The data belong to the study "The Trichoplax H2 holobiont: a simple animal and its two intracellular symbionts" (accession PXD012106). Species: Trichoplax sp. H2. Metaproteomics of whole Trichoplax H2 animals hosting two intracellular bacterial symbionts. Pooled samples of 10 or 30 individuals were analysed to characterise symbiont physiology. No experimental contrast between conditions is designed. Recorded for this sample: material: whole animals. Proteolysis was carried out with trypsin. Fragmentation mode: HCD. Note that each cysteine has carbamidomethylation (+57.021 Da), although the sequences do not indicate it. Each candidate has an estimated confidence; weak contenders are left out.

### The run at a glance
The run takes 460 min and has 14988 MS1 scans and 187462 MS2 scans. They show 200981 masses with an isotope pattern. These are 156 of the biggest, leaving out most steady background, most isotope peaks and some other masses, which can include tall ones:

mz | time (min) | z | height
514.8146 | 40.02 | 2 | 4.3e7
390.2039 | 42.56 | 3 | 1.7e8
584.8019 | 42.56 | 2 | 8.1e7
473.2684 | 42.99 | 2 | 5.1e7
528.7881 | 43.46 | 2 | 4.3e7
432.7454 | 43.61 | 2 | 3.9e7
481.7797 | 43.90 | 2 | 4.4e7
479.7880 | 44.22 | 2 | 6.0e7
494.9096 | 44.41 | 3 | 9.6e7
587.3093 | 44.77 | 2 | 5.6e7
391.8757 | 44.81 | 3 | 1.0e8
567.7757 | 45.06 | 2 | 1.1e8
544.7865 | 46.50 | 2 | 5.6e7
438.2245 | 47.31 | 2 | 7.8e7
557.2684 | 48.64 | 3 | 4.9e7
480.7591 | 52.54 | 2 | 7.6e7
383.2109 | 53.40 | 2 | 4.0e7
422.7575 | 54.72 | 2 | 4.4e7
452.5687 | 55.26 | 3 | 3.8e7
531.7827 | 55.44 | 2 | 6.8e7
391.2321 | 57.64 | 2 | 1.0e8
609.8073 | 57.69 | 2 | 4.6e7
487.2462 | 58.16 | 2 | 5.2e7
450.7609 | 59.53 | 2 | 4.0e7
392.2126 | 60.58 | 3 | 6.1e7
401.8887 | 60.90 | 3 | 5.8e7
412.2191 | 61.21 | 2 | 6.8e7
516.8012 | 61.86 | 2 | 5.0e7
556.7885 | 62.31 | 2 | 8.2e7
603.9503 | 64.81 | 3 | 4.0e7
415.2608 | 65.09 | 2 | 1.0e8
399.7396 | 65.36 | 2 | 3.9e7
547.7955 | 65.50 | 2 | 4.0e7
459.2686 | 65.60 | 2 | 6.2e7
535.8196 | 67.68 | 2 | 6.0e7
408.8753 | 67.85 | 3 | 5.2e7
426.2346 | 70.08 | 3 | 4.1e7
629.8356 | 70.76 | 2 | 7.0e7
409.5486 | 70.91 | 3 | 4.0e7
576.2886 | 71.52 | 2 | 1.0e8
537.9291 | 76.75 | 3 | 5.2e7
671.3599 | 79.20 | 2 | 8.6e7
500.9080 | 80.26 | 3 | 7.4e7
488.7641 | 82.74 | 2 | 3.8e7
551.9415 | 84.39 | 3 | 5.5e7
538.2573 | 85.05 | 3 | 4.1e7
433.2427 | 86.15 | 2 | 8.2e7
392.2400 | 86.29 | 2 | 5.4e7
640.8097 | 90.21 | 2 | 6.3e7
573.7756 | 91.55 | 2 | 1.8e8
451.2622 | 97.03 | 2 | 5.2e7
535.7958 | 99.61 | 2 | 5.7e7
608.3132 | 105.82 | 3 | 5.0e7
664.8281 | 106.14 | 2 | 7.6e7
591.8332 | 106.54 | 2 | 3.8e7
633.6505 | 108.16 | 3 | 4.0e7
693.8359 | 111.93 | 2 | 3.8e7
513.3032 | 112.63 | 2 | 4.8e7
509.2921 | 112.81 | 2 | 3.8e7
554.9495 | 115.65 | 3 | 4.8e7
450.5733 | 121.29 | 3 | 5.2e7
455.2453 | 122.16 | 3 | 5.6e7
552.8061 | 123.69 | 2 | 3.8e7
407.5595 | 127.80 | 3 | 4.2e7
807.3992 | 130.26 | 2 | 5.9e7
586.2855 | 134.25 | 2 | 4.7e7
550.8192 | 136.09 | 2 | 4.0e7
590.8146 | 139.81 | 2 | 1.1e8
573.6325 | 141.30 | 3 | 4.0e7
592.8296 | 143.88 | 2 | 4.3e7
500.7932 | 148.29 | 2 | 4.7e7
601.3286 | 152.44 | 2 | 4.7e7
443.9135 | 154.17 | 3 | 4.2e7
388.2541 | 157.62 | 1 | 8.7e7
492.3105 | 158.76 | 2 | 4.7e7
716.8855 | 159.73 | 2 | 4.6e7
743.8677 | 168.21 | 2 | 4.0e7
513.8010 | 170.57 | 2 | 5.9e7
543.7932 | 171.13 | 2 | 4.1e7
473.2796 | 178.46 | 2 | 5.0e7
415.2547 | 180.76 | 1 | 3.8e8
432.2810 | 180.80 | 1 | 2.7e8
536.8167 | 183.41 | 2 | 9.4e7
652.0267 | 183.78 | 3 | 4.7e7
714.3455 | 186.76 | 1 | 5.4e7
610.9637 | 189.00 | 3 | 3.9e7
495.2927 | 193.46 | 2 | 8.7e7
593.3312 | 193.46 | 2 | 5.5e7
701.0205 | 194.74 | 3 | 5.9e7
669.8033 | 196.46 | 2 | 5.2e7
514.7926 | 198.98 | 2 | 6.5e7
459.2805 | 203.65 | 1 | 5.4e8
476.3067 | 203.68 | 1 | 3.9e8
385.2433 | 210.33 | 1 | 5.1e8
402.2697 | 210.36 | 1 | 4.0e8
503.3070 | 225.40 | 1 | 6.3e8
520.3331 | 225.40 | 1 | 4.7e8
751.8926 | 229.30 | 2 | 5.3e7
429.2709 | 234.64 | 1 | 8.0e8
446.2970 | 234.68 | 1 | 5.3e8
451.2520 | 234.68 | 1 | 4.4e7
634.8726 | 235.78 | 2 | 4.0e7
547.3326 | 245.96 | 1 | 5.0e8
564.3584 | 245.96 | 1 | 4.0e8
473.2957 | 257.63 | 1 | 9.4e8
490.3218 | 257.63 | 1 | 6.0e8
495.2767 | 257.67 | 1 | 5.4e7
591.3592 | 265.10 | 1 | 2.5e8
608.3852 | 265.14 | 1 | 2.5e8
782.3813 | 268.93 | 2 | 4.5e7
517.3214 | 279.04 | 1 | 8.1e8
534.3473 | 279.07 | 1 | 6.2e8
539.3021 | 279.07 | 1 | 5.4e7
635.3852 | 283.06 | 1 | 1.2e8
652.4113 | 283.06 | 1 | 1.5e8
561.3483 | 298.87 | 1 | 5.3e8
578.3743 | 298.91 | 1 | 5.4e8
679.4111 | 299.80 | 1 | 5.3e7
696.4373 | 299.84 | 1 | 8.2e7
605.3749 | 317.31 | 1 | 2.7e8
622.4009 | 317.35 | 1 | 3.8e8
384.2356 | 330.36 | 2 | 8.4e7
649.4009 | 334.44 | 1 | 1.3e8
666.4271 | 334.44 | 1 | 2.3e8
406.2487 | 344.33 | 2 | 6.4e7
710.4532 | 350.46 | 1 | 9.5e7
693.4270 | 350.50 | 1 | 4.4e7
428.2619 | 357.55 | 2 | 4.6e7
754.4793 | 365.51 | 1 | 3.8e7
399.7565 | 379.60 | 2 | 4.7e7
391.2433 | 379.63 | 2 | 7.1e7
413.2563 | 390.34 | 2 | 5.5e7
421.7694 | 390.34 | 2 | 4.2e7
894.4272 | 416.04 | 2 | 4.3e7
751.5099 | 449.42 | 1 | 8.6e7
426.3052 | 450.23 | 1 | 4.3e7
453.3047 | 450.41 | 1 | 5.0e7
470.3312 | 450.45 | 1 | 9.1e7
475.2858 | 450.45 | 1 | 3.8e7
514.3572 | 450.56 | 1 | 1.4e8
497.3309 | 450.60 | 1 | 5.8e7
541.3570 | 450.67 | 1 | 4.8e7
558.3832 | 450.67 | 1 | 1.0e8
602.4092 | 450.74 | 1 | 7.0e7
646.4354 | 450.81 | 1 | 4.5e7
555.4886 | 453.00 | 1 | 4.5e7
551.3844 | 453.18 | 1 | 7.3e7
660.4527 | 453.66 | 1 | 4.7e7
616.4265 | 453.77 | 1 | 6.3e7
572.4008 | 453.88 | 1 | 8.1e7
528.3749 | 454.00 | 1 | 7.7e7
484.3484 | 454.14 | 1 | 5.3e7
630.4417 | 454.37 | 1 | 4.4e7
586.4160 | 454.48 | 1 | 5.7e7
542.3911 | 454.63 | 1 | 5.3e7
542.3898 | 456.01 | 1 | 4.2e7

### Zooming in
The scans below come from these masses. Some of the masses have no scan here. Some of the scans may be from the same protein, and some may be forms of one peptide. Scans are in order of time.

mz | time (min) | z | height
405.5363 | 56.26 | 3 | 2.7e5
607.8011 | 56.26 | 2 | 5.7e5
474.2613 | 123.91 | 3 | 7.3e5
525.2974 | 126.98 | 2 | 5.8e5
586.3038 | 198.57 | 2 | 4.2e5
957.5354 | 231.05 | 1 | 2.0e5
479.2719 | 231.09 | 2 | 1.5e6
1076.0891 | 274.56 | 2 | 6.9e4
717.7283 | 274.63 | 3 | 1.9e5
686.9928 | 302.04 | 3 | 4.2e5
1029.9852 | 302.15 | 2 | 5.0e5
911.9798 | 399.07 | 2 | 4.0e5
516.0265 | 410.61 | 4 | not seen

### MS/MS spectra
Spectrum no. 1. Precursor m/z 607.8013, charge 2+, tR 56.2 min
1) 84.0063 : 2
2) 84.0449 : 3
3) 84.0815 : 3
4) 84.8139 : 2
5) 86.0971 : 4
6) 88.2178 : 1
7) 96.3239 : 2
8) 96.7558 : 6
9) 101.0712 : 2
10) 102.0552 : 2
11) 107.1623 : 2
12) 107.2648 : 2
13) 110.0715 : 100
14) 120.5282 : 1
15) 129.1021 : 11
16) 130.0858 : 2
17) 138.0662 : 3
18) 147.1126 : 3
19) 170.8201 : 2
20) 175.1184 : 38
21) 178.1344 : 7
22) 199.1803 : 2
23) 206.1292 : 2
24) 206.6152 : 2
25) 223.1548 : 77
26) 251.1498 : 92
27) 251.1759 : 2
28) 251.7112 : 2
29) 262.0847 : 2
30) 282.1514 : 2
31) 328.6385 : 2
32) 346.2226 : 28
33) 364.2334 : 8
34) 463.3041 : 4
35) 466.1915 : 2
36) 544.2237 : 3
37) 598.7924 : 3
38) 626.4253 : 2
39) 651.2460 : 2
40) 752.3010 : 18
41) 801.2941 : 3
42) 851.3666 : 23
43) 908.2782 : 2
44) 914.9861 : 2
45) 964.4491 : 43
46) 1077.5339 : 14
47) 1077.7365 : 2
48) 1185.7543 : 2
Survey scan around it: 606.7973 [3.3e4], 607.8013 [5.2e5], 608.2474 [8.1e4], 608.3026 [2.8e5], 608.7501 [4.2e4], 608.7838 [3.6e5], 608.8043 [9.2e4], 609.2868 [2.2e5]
Leading candidate: HLLVTCSNDR (confident)
Source protein: FYVE-type domain-containing protein (TRIADDRAFT_29458, B3S5Y0, Trichoplax adhaerens)
Labelled peaks: 86.0971 = imm(L/I), 110.0715 = imm(H), 175.1184 = y(1), 223.1548 = a(2), 251.1498 = b(2), 262.0847 = int. TC, 346.2226 = b(3)-H2O, 364.2334 = b(3), 463.3041 = b(4), 598.7924 = precursor-H2O^2+, 651.2460 = y(5), 752.3010 = y(6), 851.3666 = y(7), 964.4491 = y(8), 1077.5339 = y(9)

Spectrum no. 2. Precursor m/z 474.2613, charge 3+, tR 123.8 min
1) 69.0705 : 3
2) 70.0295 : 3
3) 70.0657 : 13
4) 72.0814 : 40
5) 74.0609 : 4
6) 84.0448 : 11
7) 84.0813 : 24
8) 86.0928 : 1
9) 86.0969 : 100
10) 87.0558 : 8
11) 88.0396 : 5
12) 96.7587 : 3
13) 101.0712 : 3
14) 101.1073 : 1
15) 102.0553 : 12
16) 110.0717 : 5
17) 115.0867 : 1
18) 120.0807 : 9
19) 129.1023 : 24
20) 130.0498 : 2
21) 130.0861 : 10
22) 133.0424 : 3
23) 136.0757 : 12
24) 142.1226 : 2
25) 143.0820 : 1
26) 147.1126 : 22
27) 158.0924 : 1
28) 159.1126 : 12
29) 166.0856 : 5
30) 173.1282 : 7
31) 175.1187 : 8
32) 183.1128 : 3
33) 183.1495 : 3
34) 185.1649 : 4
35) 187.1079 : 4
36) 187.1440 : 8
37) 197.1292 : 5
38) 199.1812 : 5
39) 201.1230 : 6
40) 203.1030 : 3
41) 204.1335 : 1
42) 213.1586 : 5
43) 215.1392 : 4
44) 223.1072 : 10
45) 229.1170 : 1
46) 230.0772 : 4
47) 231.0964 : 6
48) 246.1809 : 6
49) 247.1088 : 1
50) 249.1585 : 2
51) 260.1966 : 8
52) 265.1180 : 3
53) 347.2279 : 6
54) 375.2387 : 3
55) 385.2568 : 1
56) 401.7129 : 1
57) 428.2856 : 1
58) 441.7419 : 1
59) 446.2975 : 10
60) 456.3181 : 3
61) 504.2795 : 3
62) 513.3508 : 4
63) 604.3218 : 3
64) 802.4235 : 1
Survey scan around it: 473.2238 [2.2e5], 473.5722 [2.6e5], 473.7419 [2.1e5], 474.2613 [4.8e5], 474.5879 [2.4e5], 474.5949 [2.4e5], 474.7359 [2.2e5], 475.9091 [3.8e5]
Leading candidate: KFVEENDLVTVK (confident)
Source protein: glucose-6-phosphate 1-epimerase (TRIADDRAFT_54524, B3RSA1, Trichoplax adhaerens)
Labelled peaks: 72.0814 = imm(V), 74.0609 = y(1)^2+, 84.0448 = imm(E-H2O), 84.0813 = imm(K-NH3), 86.0969 = imm(L/I), 87.0558 = imm(N), 88.0396 = imm(D), 101.1073 = a(1), 102.0553 = imm(E), 120.0807 = imm(F), 129.1023 = y(1)-H2O, 130.0861 = y(1)-NH3, 147.1126 = y(1), 173.1282 = int. VT-CO, 183.1128 = int. VT-H2O, 185.1649 = int. LV-CO, 201.1230 = int. VT, 213.1586 = int. LV, 215.1392 = y(4)-NH3^2+, 229.1170 = int. VE, 230.0772 = int. ND, 246.1809 = y(2), 347.2279 = y(3), 375.2387 = b(3), 428.2856 = y(4)-H2O, 446.2975 = y(4), 504.2795 = b(4)

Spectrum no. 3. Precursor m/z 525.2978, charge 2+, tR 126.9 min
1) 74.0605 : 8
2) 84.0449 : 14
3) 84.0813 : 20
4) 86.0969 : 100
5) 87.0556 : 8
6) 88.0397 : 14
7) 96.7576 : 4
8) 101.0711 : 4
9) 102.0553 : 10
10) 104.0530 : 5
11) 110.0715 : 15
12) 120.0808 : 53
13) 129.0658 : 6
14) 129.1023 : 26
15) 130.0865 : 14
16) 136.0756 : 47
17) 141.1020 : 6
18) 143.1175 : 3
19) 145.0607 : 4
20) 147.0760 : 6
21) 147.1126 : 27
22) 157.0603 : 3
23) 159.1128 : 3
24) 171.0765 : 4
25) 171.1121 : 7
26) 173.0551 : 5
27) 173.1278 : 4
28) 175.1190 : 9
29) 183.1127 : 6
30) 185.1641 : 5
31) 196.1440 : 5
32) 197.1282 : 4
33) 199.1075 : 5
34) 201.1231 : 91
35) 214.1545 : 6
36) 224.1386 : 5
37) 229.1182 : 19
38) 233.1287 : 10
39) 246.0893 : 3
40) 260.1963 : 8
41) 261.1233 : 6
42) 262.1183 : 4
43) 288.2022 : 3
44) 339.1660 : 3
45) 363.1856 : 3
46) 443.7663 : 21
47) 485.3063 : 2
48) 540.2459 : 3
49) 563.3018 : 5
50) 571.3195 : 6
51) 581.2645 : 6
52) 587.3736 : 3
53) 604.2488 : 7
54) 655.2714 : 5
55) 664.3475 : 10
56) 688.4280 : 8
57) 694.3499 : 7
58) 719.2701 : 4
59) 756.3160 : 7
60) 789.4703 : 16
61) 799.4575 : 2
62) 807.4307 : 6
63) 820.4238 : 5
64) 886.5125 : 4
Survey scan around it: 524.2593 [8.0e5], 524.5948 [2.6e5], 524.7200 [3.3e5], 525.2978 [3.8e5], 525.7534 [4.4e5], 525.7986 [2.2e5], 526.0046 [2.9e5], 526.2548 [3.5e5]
Leading candidate: YPTTEVVLK (confident)
Source protein: Uncharacterized protein (TRIADDRAFT_54240, B3RRH6, Trichoplax adhaerens)
Labelled peaks: 74.0605 = imm(T), 84.0449 = imm(E-H2O), 84.0813 = imm(K-NH3), 86.0969 = imm(L/I), 102.0553 = imm(E), 129.1023 = y(1)-H2O, 130.0865 = y(1)-NH3, 136.0756 = imm(Y), 147.1126 = y(1), 233.1287 = a(2), 260.1963 = y(2), 261.1233 = b(2), 443.7663 = y(8)^2+, 587.3736 = y(5), 688.4280 = y(6), 789.4703 = y(7), 886.5125 = y(8)

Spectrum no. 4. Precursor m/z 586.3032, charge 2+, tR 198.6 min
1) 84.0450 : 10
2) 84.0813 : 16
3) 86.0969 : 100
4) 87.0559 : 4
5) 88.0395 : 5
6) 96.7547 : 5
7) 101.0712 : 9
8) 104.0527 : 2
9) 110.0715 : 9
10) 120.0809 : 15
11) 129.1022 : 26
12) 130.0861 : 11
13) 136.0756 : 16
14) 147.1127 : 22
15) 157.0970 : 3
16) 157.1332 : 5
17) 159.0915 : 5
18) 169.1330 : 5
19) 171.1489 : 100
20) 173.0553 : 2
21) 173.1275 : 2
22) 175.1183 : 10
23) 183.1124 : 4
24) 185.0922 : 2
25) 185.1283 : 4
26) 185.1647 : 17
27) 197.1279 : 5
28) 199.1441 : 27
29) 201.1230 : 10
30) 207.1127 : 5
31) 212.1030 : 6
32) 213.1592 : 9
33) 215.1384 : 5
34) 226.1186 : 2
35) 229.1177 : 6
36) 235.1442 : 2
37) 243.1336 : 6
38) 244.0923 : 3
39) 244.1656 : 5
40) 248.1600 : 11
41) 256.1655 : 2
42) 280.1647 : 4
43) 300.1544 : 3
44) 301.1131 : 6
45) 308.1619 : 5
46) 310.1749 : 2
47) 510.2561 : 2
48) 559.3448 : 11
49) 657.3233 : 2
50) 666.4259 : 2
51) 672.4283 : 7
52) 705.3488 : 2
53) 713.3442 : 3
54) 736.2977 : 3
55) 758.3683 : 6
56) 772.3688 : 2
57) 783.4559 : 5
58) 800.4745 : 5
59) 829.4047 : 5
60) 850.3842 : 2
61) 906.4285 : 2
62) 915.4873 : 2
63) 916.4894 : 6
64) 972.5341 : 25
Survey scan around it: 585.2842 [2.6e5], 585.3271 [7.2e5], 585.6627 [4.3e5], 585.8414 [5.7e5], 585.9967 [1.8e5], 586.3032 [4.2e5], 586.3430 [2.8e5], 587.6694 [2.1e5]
Leading candidate: QTLATFFDTK (confident)
Source protein: FYVE-type domain-containing protein (TRIADDRAFT_29458, B3S5Y0, Trichoplax adhaerens)
Labelled peaks: 84.0450 = imm(Q-NH3), 84.0813 = imm(K-NH3), 86.0969 = imm(L/I), 88.0395 = imm(D), 101.0712 = a(1), 120.0809 = imm(F), 129.1022 = y(1)-H2O, 130.0861 = y(1)-NH3, 147.1127 = y(1), 212.1030 = b(2)-H2O, 248.1600 = y(2), 510.2561 = y(4), 657.3233 = y(5), 758.3683 = y(6), 829.4047 = y(7), 906.4285 = b(8)-H2O

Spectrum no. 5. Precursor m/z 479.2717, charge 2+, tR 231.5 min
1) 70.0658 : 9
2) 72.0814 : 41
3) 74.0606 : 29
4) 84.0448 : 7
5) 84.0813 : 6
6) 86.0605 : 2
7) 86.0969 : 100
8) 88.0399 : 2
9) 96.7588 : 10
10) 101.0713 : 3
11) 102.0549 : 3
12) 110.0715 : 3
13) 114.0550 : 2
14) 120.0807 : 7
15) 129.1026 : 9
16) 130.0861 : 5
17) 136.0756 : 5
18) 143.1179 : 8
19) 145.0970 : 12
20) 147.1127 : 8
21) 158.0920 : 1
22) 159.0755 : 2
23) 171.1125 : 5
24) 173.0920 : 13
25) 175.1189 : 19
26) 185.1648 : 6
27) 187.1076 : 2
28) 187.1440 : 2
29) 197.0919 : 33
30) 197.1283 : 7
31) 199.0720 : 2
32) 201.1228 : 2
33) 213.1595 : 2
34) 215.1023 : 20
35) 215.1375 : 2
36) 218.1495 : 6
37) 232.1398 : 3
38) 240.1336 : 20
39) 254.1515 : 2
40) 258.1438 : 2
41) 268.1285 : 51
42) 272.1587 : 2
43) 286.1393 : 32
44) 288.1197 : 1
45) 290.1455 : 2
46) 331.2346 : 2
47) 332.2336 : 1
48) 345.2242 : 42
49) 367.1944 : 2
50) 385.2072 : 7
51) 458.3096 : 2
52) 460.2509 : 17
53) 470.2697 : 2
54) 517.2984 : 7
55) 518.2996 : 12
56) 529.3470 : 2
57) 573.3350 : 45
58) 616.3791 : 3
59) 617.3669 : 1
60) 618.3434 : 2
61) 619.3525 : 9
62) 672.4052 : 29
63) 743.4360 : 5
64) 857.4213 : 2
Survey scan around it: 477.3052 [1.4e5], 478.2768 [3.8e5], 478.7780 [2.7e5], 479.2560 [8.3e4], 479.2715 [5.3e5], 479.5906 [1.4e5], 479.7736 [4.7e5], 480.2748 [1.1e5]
Leading candidate: [+42.0106]-ATAVIDGIR (confident)
Source protein: FYVE-type domain-containing protein (TRIADDRAFT_29458, B3S5Y0, Trichoplax adhaerens)
Labelled peaks: 72.0814 = imm(V), 74.0606 = imm(T), 86.0605 = a(1), 86.0969 = imm(L/I), 88.0399 = imm(D), 114.0550 = b(1), 143.1179 = int. AV-CO, 145.0970 = int. TA-CO, 158.0920 = y(1)-NH3, 171.1125 = int. AV, 173.0920 = int. TA, 175.1189 = y(1), 185.1648 = int. VI-CO, 187.1076 = a(2), 197.0919 = b(2)-H2O, 213.1595 = int. VI, 215.1023 = b(2), 254.1515 = int. TAV-H2O, 258.1438 = a(3), 268.1285 = b(3)-H2O, 272.1587 = int. TAV, 286.1393 = b(3), 345.2242 = y(3), 367.1944 = b(4)-H2O, 385.2072 = b(4), 460.2509 = y(4), 470.2697 = precursor-H2O^2+, 573.3350 = y(5), 672.4052 = y(6), 743.4360 = y(7)

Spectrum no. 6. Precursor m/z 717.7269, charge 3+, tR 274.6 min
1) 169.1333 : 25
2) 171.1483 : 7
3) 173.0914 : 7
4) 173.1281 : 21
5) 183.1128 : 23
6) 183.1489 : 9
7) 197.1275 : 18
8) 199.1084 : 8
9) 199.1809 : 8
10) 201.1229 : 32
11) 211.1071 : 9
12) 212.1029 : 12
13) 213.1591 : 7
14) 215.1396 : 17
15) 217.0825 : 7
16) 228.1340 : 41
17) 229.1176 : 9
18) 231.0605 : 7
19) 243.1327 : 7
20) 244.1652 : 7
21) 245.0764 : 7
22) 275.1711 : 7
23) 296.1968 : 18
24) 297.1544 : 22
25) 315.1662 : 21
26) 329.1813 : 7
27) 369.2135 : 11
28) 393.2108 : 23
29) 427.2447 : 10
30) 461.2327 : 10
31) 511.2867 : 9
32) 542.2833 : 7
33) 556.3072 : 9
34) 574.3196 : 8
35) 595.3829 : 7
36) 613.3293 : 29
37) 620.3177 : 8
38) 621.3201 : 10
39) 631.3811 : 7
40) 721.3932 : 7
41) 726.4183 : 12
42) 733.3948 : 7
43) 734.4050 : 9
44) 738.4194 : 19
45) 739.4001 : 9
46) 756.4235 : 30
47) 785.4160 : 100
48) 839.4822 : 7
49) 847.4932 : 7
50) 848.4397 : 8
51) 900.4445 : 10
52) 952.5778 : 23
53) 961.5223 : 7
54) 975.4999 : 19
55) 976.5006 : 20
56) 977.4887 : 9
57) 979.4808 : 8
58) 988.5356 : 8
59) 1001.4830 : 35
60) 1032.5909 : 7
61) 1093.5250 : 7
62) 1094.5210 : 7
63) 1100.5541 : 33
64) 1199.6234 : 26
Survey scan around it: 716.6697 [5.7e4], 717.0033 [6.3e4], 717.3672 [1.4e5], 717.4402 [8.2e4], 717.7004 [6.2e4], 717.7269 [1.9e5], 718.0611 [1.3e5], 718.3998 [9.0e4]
Leading candidate: LNSILTNPVVVTDPNLGEAGK (confident)
Source protein: Extracellular Endonuclease subunit A domain-containing protein (TRIADDRAFT_58868, B3S3W3, Trichoplax adhaerens)
Labelled peaks: 169.1333 = int. PV-CO, 173.1281 = int. SI-CO, 183.1128 = int. SI-H2O, 197.1275 = int. PV, 201.1229 = int. SI, 211.1071 = b(2)-NH3, 212.1029 = int. NP, 215.1396 = int. LT, 217.0825 = int. TD, 228.1340 = b(2), 275.1711 = y(3), 296.1968 = int. PVV, 297.1544 = b(3)-H2O, 315.1662 = b(3), 329.1813 = int. LTN, 393.2108 = y(8)^2+, 461.2327 = y(5), 556.3072 = y(6)-H2O, 574.3196 = y(6), 738.4194 = b(7)-H2O, 739.4001 = b(7)-NH3, 756.4235 = b(7), 785.4160 = y(8), 900.4445 = y(9), 1001.4830 = y(10), 1100.5541 = y(11), 1199.6234 = y(12)
Probable co-eluting peptide: LPTGILLIGPPGTGK/2 at m/z 717.44, with 369.2135 = b(4), 595.3829 = b(6), 613.3293 = y(7), 726.4183 = y(8), 952.5778 = y(10)

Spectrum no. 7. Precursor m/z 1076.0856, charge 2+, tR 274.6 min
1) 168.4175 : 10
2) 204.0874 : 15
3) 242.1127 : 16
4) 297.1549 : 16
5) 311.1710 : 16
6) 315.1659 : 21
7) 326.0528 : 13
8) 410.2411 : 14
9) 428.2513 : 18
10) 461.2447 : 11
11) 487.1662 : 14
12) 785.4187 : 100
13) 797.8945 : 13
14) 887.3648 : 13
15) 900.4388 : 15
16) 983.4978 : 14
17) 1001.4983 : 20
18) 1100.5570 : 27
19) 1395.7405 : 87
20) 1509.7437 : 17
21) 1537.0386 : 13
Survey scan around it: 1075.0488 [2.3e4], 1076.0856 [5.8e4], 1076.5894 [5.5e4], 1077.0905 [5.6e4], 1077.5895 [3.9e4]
Same neutral mass as scan 6, at another charge and at about the same time. Shared peaks include that scan's b(3), y(8), y(9), y(10) and y(11).
Leading candidate: LNSILTNPVVVTDPNLGEAGK (fairly confident)
Source protein: Extracellular Endonuclease subunit A domain-containing protein (TRIADDRAFT_58868, B3S3W3, Trichoplax adhaerens)
Labelled peaks: 297.1549 = b(3)-H2O, 311.1710 = int. NPV, 315.1659 = b(3), 410.2411 = b(4)-H2O, 428.2513 = b(4), 785.4187 = y(8), 900.4388 = y(9), 983.4978 = y(10)-H2O, 1001.4983 = y(10), 1100.5570 = y(11), 1395.7405 = y(14)

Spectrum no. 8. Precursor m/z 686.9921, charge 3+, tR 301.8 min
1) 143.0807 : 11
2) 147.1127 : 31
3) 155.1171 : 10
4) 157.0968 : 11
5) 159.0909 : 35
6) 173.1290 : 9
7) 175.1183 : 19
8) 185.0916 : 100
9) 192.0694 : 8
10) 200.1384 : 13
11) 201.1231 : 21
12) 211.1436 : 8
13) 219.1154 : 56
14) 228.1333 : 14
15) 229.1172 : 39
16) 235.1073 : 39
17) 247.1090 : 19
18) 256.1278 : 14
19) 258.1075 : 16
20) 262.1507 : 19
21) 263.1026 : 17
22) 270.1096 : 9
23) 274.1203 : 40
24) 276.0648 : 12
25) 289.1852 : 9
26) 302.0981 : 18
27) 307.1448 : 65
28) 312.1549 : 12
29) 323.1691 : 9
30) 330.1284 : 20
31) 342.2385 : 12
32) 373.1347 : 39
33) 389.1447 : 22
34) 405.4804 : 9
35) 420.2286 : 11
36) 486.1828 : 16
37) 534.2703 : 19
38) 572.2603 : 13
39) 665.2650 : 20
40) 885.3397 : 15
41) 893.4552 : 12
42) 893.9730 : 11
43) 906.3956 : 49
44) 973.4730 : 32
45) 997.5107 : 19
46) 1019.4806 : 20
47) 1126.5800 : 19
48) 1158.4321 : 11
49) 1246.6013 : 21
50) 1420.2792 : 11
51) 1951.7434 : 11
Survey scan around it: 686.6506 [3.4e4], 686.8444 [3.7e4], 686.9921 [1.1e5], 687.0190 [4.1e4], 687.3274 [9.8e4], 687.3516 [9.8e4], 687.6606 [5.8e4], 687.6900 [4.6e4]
Leading candidate: [+42.0106]-AAADDVVELNLDQENICK (confident)
Source protein: glucose-6-phosphate 1-epimerase (TRIADDRAFT_54524, B3RSA1, Trichoplax adhaerens)
Labelled peaks: 147.1127 = y(1), 157.0968 = a(2), 185.0916 = b(2), 228.1333 = a(3), 256.1278 = b(3), 258.1075 = int. AAD, 302.0981 = int. ADD, 307.1448 = y(2), 330.1284 = int. DDV, 373.1347 = int. DQE, 420.2286 = y(3), 486.1828 = b(5), 534.2703 = y(4), 906.3956 = y(7), 973.4730 = y(17)^2+, 1019.4806 = y(8), 1246.6013 = y(10)

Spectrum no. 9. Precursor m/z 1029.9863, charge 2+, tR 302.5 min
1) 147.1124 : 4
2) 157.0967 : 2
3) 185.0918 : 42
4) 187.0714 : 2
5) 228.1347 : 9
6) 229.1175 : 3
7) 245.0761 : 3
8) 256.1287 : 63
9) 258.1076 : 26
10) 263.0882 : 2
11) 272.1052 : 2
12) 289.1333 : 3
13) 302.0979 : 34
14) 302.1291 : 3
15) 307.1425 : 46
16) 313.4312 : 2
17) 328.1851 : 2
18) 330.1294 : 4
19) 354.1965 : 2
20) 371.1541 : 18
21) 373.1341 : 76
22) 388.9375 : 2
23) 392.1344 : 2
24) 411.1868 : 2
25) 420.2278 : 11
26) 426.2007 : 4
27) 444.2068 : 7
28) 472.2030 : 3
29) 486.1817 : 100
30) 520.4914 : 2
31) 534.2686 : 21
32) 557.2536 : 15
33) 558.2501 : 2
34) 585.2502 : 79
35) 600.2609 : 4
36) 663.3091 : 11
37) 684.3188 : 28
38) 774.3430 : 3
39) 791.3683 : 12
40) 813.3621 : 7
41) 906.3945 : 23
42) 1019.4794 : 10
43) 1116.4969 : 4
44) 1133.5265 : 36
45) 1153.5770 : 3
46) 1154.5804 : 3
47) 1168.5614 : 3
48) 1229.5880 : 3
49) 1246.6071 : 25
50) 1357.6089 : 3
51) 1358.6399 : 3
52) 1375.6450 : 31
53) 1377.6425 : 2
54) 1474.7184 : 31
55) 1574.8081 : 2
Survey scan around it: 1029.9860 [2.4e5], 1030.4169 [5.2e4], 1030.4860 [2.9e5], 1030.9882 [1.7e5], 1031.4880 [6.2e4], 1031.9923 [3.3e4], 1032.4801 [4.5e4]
Same neutral mass as scan 8, at another charge. The peaks in common include that scan's b(5), y(1), y(2), y(3), y(4), y(7), y(8) and y(10).
Leading candidate: [+42.0106]-AAADDVVELNLDQENICK (confident)
Source protein: glucose-6-phosphate 1-epimerase (TRIADDRAFT_54524, B3RSA1, Trichoplax adhaerens)
Labelled peaks: 147.1124 = y(1), 157.0967 = a(2), 185.0918 = b(2), 187.0714 = int. AD, 228.1347 = a(3), 229.1175 = int. VE, 256.1287 = b(3), 258.1076 = int. QE, 289.1333 = y(2)-H2O, 302.0979 = int. ADD, 307.1425 = y(2), 328.1851 = int. VVE, 330.1294 = int. DDV, 371.1541 = b(4), 373.1341 = int. DQE, 420.2278 = y(3), 486.1817 = b(5), 534.2686 = y(4), 557.2536 = a(6), 585.2502 = b(6), 663.3091 = y(5), 684.3188 = b(7), 774.3430 = y(6)-NH3, 791.3683 = y(6), 813.3621 = b(8), 906.3945 = y(7), 1019.4794 = y(8), 1116.4969 = y(9)-NH3, 1133.5265 = y(9), 1153.5770 = b(11), 1154.5804 = b(11) iso1, 1229.5880 = y(10)-NH3, 1246.6071 = y(10), 1375.6450 = y(11), 1474.7184 = y(12)

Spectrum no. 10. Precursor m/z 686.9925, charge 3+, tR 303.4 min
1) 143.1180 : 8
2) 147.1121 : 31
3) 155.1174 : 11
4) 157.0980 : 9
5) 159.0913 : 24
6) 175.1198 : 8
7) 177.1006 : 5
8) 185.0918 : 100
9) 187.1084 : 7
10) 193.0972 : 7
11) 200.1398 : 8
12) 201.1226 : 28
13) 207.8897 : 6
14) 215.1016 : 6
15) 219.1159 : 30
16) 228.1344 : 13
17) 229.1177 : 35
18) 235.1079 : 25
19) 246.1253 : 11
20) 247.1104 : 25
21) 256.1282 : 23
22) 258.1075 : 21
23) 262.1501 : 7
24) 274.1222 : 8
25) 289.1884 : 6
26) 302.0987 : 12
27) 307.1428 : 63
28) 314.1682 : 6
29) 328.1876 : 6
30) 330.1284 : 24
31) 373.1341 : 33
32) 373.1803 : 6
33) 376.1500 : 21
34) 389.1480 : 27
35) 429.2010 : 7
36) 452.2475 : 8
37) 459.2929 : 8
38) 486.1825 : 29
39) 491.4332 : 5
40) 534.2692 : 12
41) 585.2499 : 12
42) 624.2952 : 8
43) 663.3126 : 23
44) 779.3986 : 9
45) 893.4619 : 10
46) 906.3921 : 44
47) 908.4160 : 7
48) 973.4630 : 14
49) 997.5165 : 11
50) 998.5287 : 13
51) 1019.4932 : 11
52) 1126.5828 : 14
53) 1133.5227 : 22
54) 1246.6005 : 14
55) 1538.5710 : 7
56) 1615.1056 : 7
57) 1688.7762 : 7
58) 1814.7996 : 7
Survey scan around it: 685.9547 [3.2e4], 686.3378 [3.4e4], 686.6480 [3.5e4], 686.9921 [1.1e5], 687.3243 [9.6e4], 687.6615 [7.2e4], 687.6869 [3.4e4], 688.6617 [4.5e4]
Same precursor as scan 8, but 2 min later. Shared peaks include scan 8's b(3), b(5), y(1), y(2), y(4), y(7), y(10) and y(17)^2+.
Leading candidate: [+42.0106]-AAADDVVELNLDQENICK (confident)
Source protein: glucose-6-phosphate 1-epimerase (TRIADDRAFT_54524, B3RSA1, Trichoplax adhaerens)
Labelled peaks: 147.1121 = y(1), 157.0980 = a(2), 185.0918 = b(2), 187.1084 = int. DV-CO, 201.1226 = int. VE-CO, 215.1016 = int. DV, 228.1344 = a(3), 229.1177 = int. VE, 246.1253 = int. IC-CO, 256.1282 = b(3), 258.1075 = int. QE, 274.1222 = int. IC, 302.0987 = int. ADD, 307.1428 = y(2), 314.1682 = int. DVV, 328.1876 = int. VVE, 330.1284 = int. DDV, 373.1341 = int. DQE, 486.1825 = b(5), 534.2692 = y(4), 585.2499 = b(6), 663.3126 = y(5), 906.3921 = y(7), 973.4630 = y(17)^2+, 1133.5227 = y(9), 1246.6005 = y(10)

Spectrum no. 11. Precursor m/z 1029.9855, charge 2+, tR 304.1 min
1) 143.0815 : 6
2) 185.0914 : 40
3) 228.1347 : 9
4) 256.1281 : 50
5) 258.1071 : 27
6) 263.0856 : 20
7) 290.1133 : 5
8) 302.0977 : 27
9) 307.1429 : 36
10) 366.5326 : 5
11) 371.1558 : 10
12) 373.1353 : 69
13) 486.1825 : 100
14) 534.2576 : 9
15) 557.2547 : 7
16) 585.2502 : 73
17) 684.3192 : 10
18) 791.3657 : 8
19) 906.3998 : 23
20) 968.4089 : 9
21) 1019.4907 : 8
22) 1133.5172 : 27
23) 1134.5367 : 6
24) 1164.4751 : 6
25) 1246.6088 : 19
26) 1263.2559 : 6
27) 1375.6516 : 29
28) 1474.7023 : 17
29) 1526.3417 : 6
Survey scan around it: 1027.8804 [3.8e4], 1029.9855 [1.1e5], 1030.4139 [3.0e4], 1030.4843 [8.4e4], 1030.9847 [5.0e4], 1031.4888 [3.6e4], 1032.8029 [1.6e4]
The same neutral mass as scan 10, in a different charge state. Shared peaks include that scan's b(2), b(3), b(5), b(6), y(2), y(7), y(9) and y(10).
Leading candidate: [+42.0106]-AAADDVVELNLDQENICK (confident)
Source protein: glucose-6-phosphate 1-epimerase (TRIADDRAFT_54524, B3RSA1, Trichoplax adhaerens)
Labelled peaks: 143.0815 = int. AA, 185.0914 = b(2), 228.1347 = a(3), 256.1281 = b(3), 258.1071 = int. QE, 290.1133 = y(2)-NH3, 302.0977 = int. ADD, 307.1429 = y(2), 371.1558 = b(4), 373.1353 = int. DQE, 486.1825 = b(5), 557.2547 = a(6), 585.2502 = b(6), 684.3192 = b(7), 791.3657 = y(6), 906.3998 = y(7), 1019.4907 = y(8), 1133.5172 = y(9), 1246.6088 = y(10), 1375.6516 = y(11)

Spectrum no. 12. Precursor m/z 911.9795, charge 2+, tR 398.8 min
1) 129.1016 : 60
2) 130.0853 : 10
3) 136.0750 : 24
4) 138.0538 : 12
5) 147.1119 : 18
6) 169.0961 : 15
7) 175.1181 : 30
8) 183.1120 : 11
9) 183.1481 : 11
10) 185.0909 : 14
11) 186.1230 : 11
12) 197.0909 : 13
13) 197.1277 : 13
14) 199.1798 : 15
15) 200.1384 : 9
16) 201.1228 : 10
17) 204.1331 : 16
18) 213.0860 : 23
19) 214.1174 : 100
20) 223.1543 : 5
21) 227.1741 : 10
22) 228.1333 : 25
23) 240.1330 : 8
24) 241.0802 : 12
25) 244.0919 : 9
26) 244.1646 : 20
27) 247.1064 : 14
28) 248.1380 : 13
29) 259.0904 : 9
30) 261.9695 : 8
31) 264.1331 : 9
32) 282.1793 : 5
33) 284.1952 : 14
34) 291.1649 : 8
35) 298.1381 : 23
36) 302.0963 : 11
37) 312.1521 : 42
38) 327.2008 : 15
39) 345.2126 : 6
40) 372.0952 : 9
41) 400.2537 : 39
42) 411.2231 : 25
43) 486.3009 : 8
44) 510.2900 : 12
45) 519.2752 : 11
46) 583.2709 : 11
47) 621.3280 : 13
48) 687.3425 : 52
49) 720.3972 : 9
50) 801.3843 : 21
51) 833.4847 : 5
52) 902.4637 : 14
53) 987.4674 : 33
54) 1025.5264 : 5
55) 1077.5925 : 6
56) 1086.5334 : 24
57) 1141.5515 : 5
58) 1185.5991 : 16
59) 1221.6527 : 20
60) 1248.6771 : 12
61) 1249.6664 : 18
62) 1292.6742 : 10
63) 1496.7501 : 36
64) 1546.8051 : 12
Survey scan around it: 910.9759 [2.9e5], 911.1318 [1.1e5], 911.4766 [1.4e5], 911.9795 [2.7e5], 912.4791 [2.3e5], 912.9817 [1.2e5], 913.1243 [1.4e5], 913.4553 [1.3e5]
Leading candidate: VNLPDVVVWNPWQEK (confident)
Source protein: glucose-6-phosphate 1-epimerase (TRIADDRAFT_54524, B3RSA1, Trichoplax adhaerens)
Labelled peaks: 129.1016 = y(1)-H2O, 130.0853 = y(1)-NH3, 147.1119 = y(1), 186.1230 = a(2), 197.0909 = b(2)-NH3, 214.1174 = b(2), 312.1521 = int. PDV, 327.2008 = b(3), 411.2231 = int. PDVV, 510.2900 = int. PDVVV, 687.3425 = y(5), 801.3843 = y(6), 987.4674 = y(7), 1086.5334 = y(8), 1185.5991 = y(9), 1496.7501 = y(12)

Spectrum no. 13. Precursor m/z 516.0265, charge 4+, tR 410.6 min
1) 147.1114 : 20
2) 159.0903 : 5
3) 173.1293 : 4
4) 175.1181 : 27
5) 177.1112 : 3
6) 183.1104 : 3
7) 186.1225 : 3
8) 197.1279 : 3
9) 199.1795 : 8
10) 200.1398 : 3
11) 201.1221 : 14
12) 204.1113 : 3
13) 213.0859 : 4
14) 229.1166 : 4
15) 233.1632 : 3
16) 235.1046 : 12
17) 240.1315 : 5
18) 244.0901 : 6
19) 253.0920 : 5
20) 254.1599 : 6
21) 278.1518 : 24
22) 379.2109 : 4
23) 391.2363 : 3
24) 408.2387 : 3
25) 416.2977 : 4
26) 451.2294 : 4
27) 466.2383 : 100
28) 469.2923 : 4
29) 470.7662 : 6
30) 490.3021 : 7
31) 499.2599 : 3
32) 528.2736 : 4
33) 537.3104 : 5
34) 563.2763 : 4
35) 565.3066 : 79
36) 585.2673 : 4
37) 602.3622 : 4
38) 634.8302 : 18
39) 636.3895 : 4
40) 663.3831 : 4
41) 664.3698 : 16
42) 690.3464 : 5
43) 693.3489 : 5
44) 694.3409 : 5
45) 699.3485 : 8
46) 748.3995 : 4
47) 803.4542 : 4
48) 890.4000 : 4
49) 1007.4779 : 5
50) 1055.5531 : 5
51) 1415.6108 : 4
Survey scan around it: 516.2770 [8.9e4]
Leading candidate: RPPDVVENVDHVVDVIMK (confident)
Source protein: Uncharacterized protein (TRIADDRAFT_54240, B3RRH6, Trichoplax adhaerens)
Labelled peaks: 147.1114 = y(1), 201.1221 = int. VE-CO, 213.0859 = int. PD, 229.1166 = int. VE, 244.0901 = int. EN, 253.0920 = int. DH, 254.1599 = b(2), 278.1518 = y(2), 391.2363 = y(3), 451.2294 = int. VDHV, 466.2383 = b(4), 470.7662 = y(8)^2+, 490.3021 = y(4), 528.2736 = y(9)^2+, 537.3104 = a(5), 565.3066 = b(5), 634.8302 = y(11)^2+, 664.3698 = b(6), 690.3464 = y(12)-H2O^2+, 699.3485 = y(12)^2+, 803.4542 = y(7), 1055.5531 = y(9)

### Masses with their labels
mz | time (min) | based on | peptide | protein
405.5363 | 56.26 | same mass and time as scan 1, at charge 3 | HLLVTCSNDR | FYVE-type domain-containing protein (B3S5Y0)
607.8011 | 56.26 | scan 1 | HLLVTCSNDR | FYVE-type domain-containing protein (B3S5Y0)
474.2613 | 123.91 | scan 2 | KFVEENDLVTVK | glucose-6-phosphate 1-epimerase (B3RSA1)
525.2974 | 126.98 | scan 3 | YPTTEVVLK | Uncharacterized protein (B3RRH6)
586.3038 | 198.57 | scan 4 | QTLATFFDTK | FYVE-type domain-containing protein (B3S5Y0)
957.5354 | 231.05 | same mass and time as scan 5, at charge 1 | [+42.0106]-ATAVIDGIR | FYVE-type domain-containing protein (B3S5Y0)
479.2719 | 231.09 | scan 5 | [+42.0106]-ATAVIDGIR | FYVE-type domain-containing protein (B3S5Y0)
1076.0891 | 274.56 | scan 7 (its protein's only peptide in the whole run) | LNSILTNPVVVTDPNLGEAGK | Extracellular Endonuclease subunit A domain-containing protein (B3S3W3) (rests on one peptide)
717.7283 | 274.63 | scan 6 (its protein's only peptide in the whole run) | LNSILTNPVVVTDPNLGEAGK | Extracellular Endonuclease subunit A domain-containing protein (B3S3W3) (rests on one peptide)
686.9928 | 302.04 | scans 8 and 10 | [+42.0106]-AAADDVVELNLDQENICK | glucose-6-phosphate 1-epimerase (B3RSA1)
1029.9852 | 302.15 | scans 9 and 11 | [+42.0106]-AAADDVVELNLDQENICK | glucose-6-phosphate 1-epimerase (B3RSA1)
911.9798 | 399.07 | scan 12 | VNLPDVVVWNPWQEK | glucose-6-phosphate 1-epimerase (B3RSA1)
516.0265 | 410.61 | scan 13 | RPPDVVENVDHVVDVIMK | Uncharacterized protein (B3RRH6)

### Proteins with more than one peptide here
- Scans 1, 4 and 5: 3 peptides of FYVE-type domain-containing protein (TRIADDRAFT_29458, B3S5Y0, Trichoplax adhaerens). These scans cover residues 2-10, 359-368 and 381-390 of its 401 residues.
- Scans 2, 8, 9, 10, 11 and 12: 3 peptides of glucose-6-phosphate 1-epimerase (TRIADDRAFT_54524, B3RSA1, Trichoplax adhaerens). These scans cover residues 2-19, 178-189 and 219-233 of its 277 residues.
- Scans 3 and 13: 2 peptides of Uncharacterized protein (TRIADDRAFT_54240, B3RRH6, Trichoplax adhaerens). These scans cover residues 227-244 and 255-263 of its 291 residues.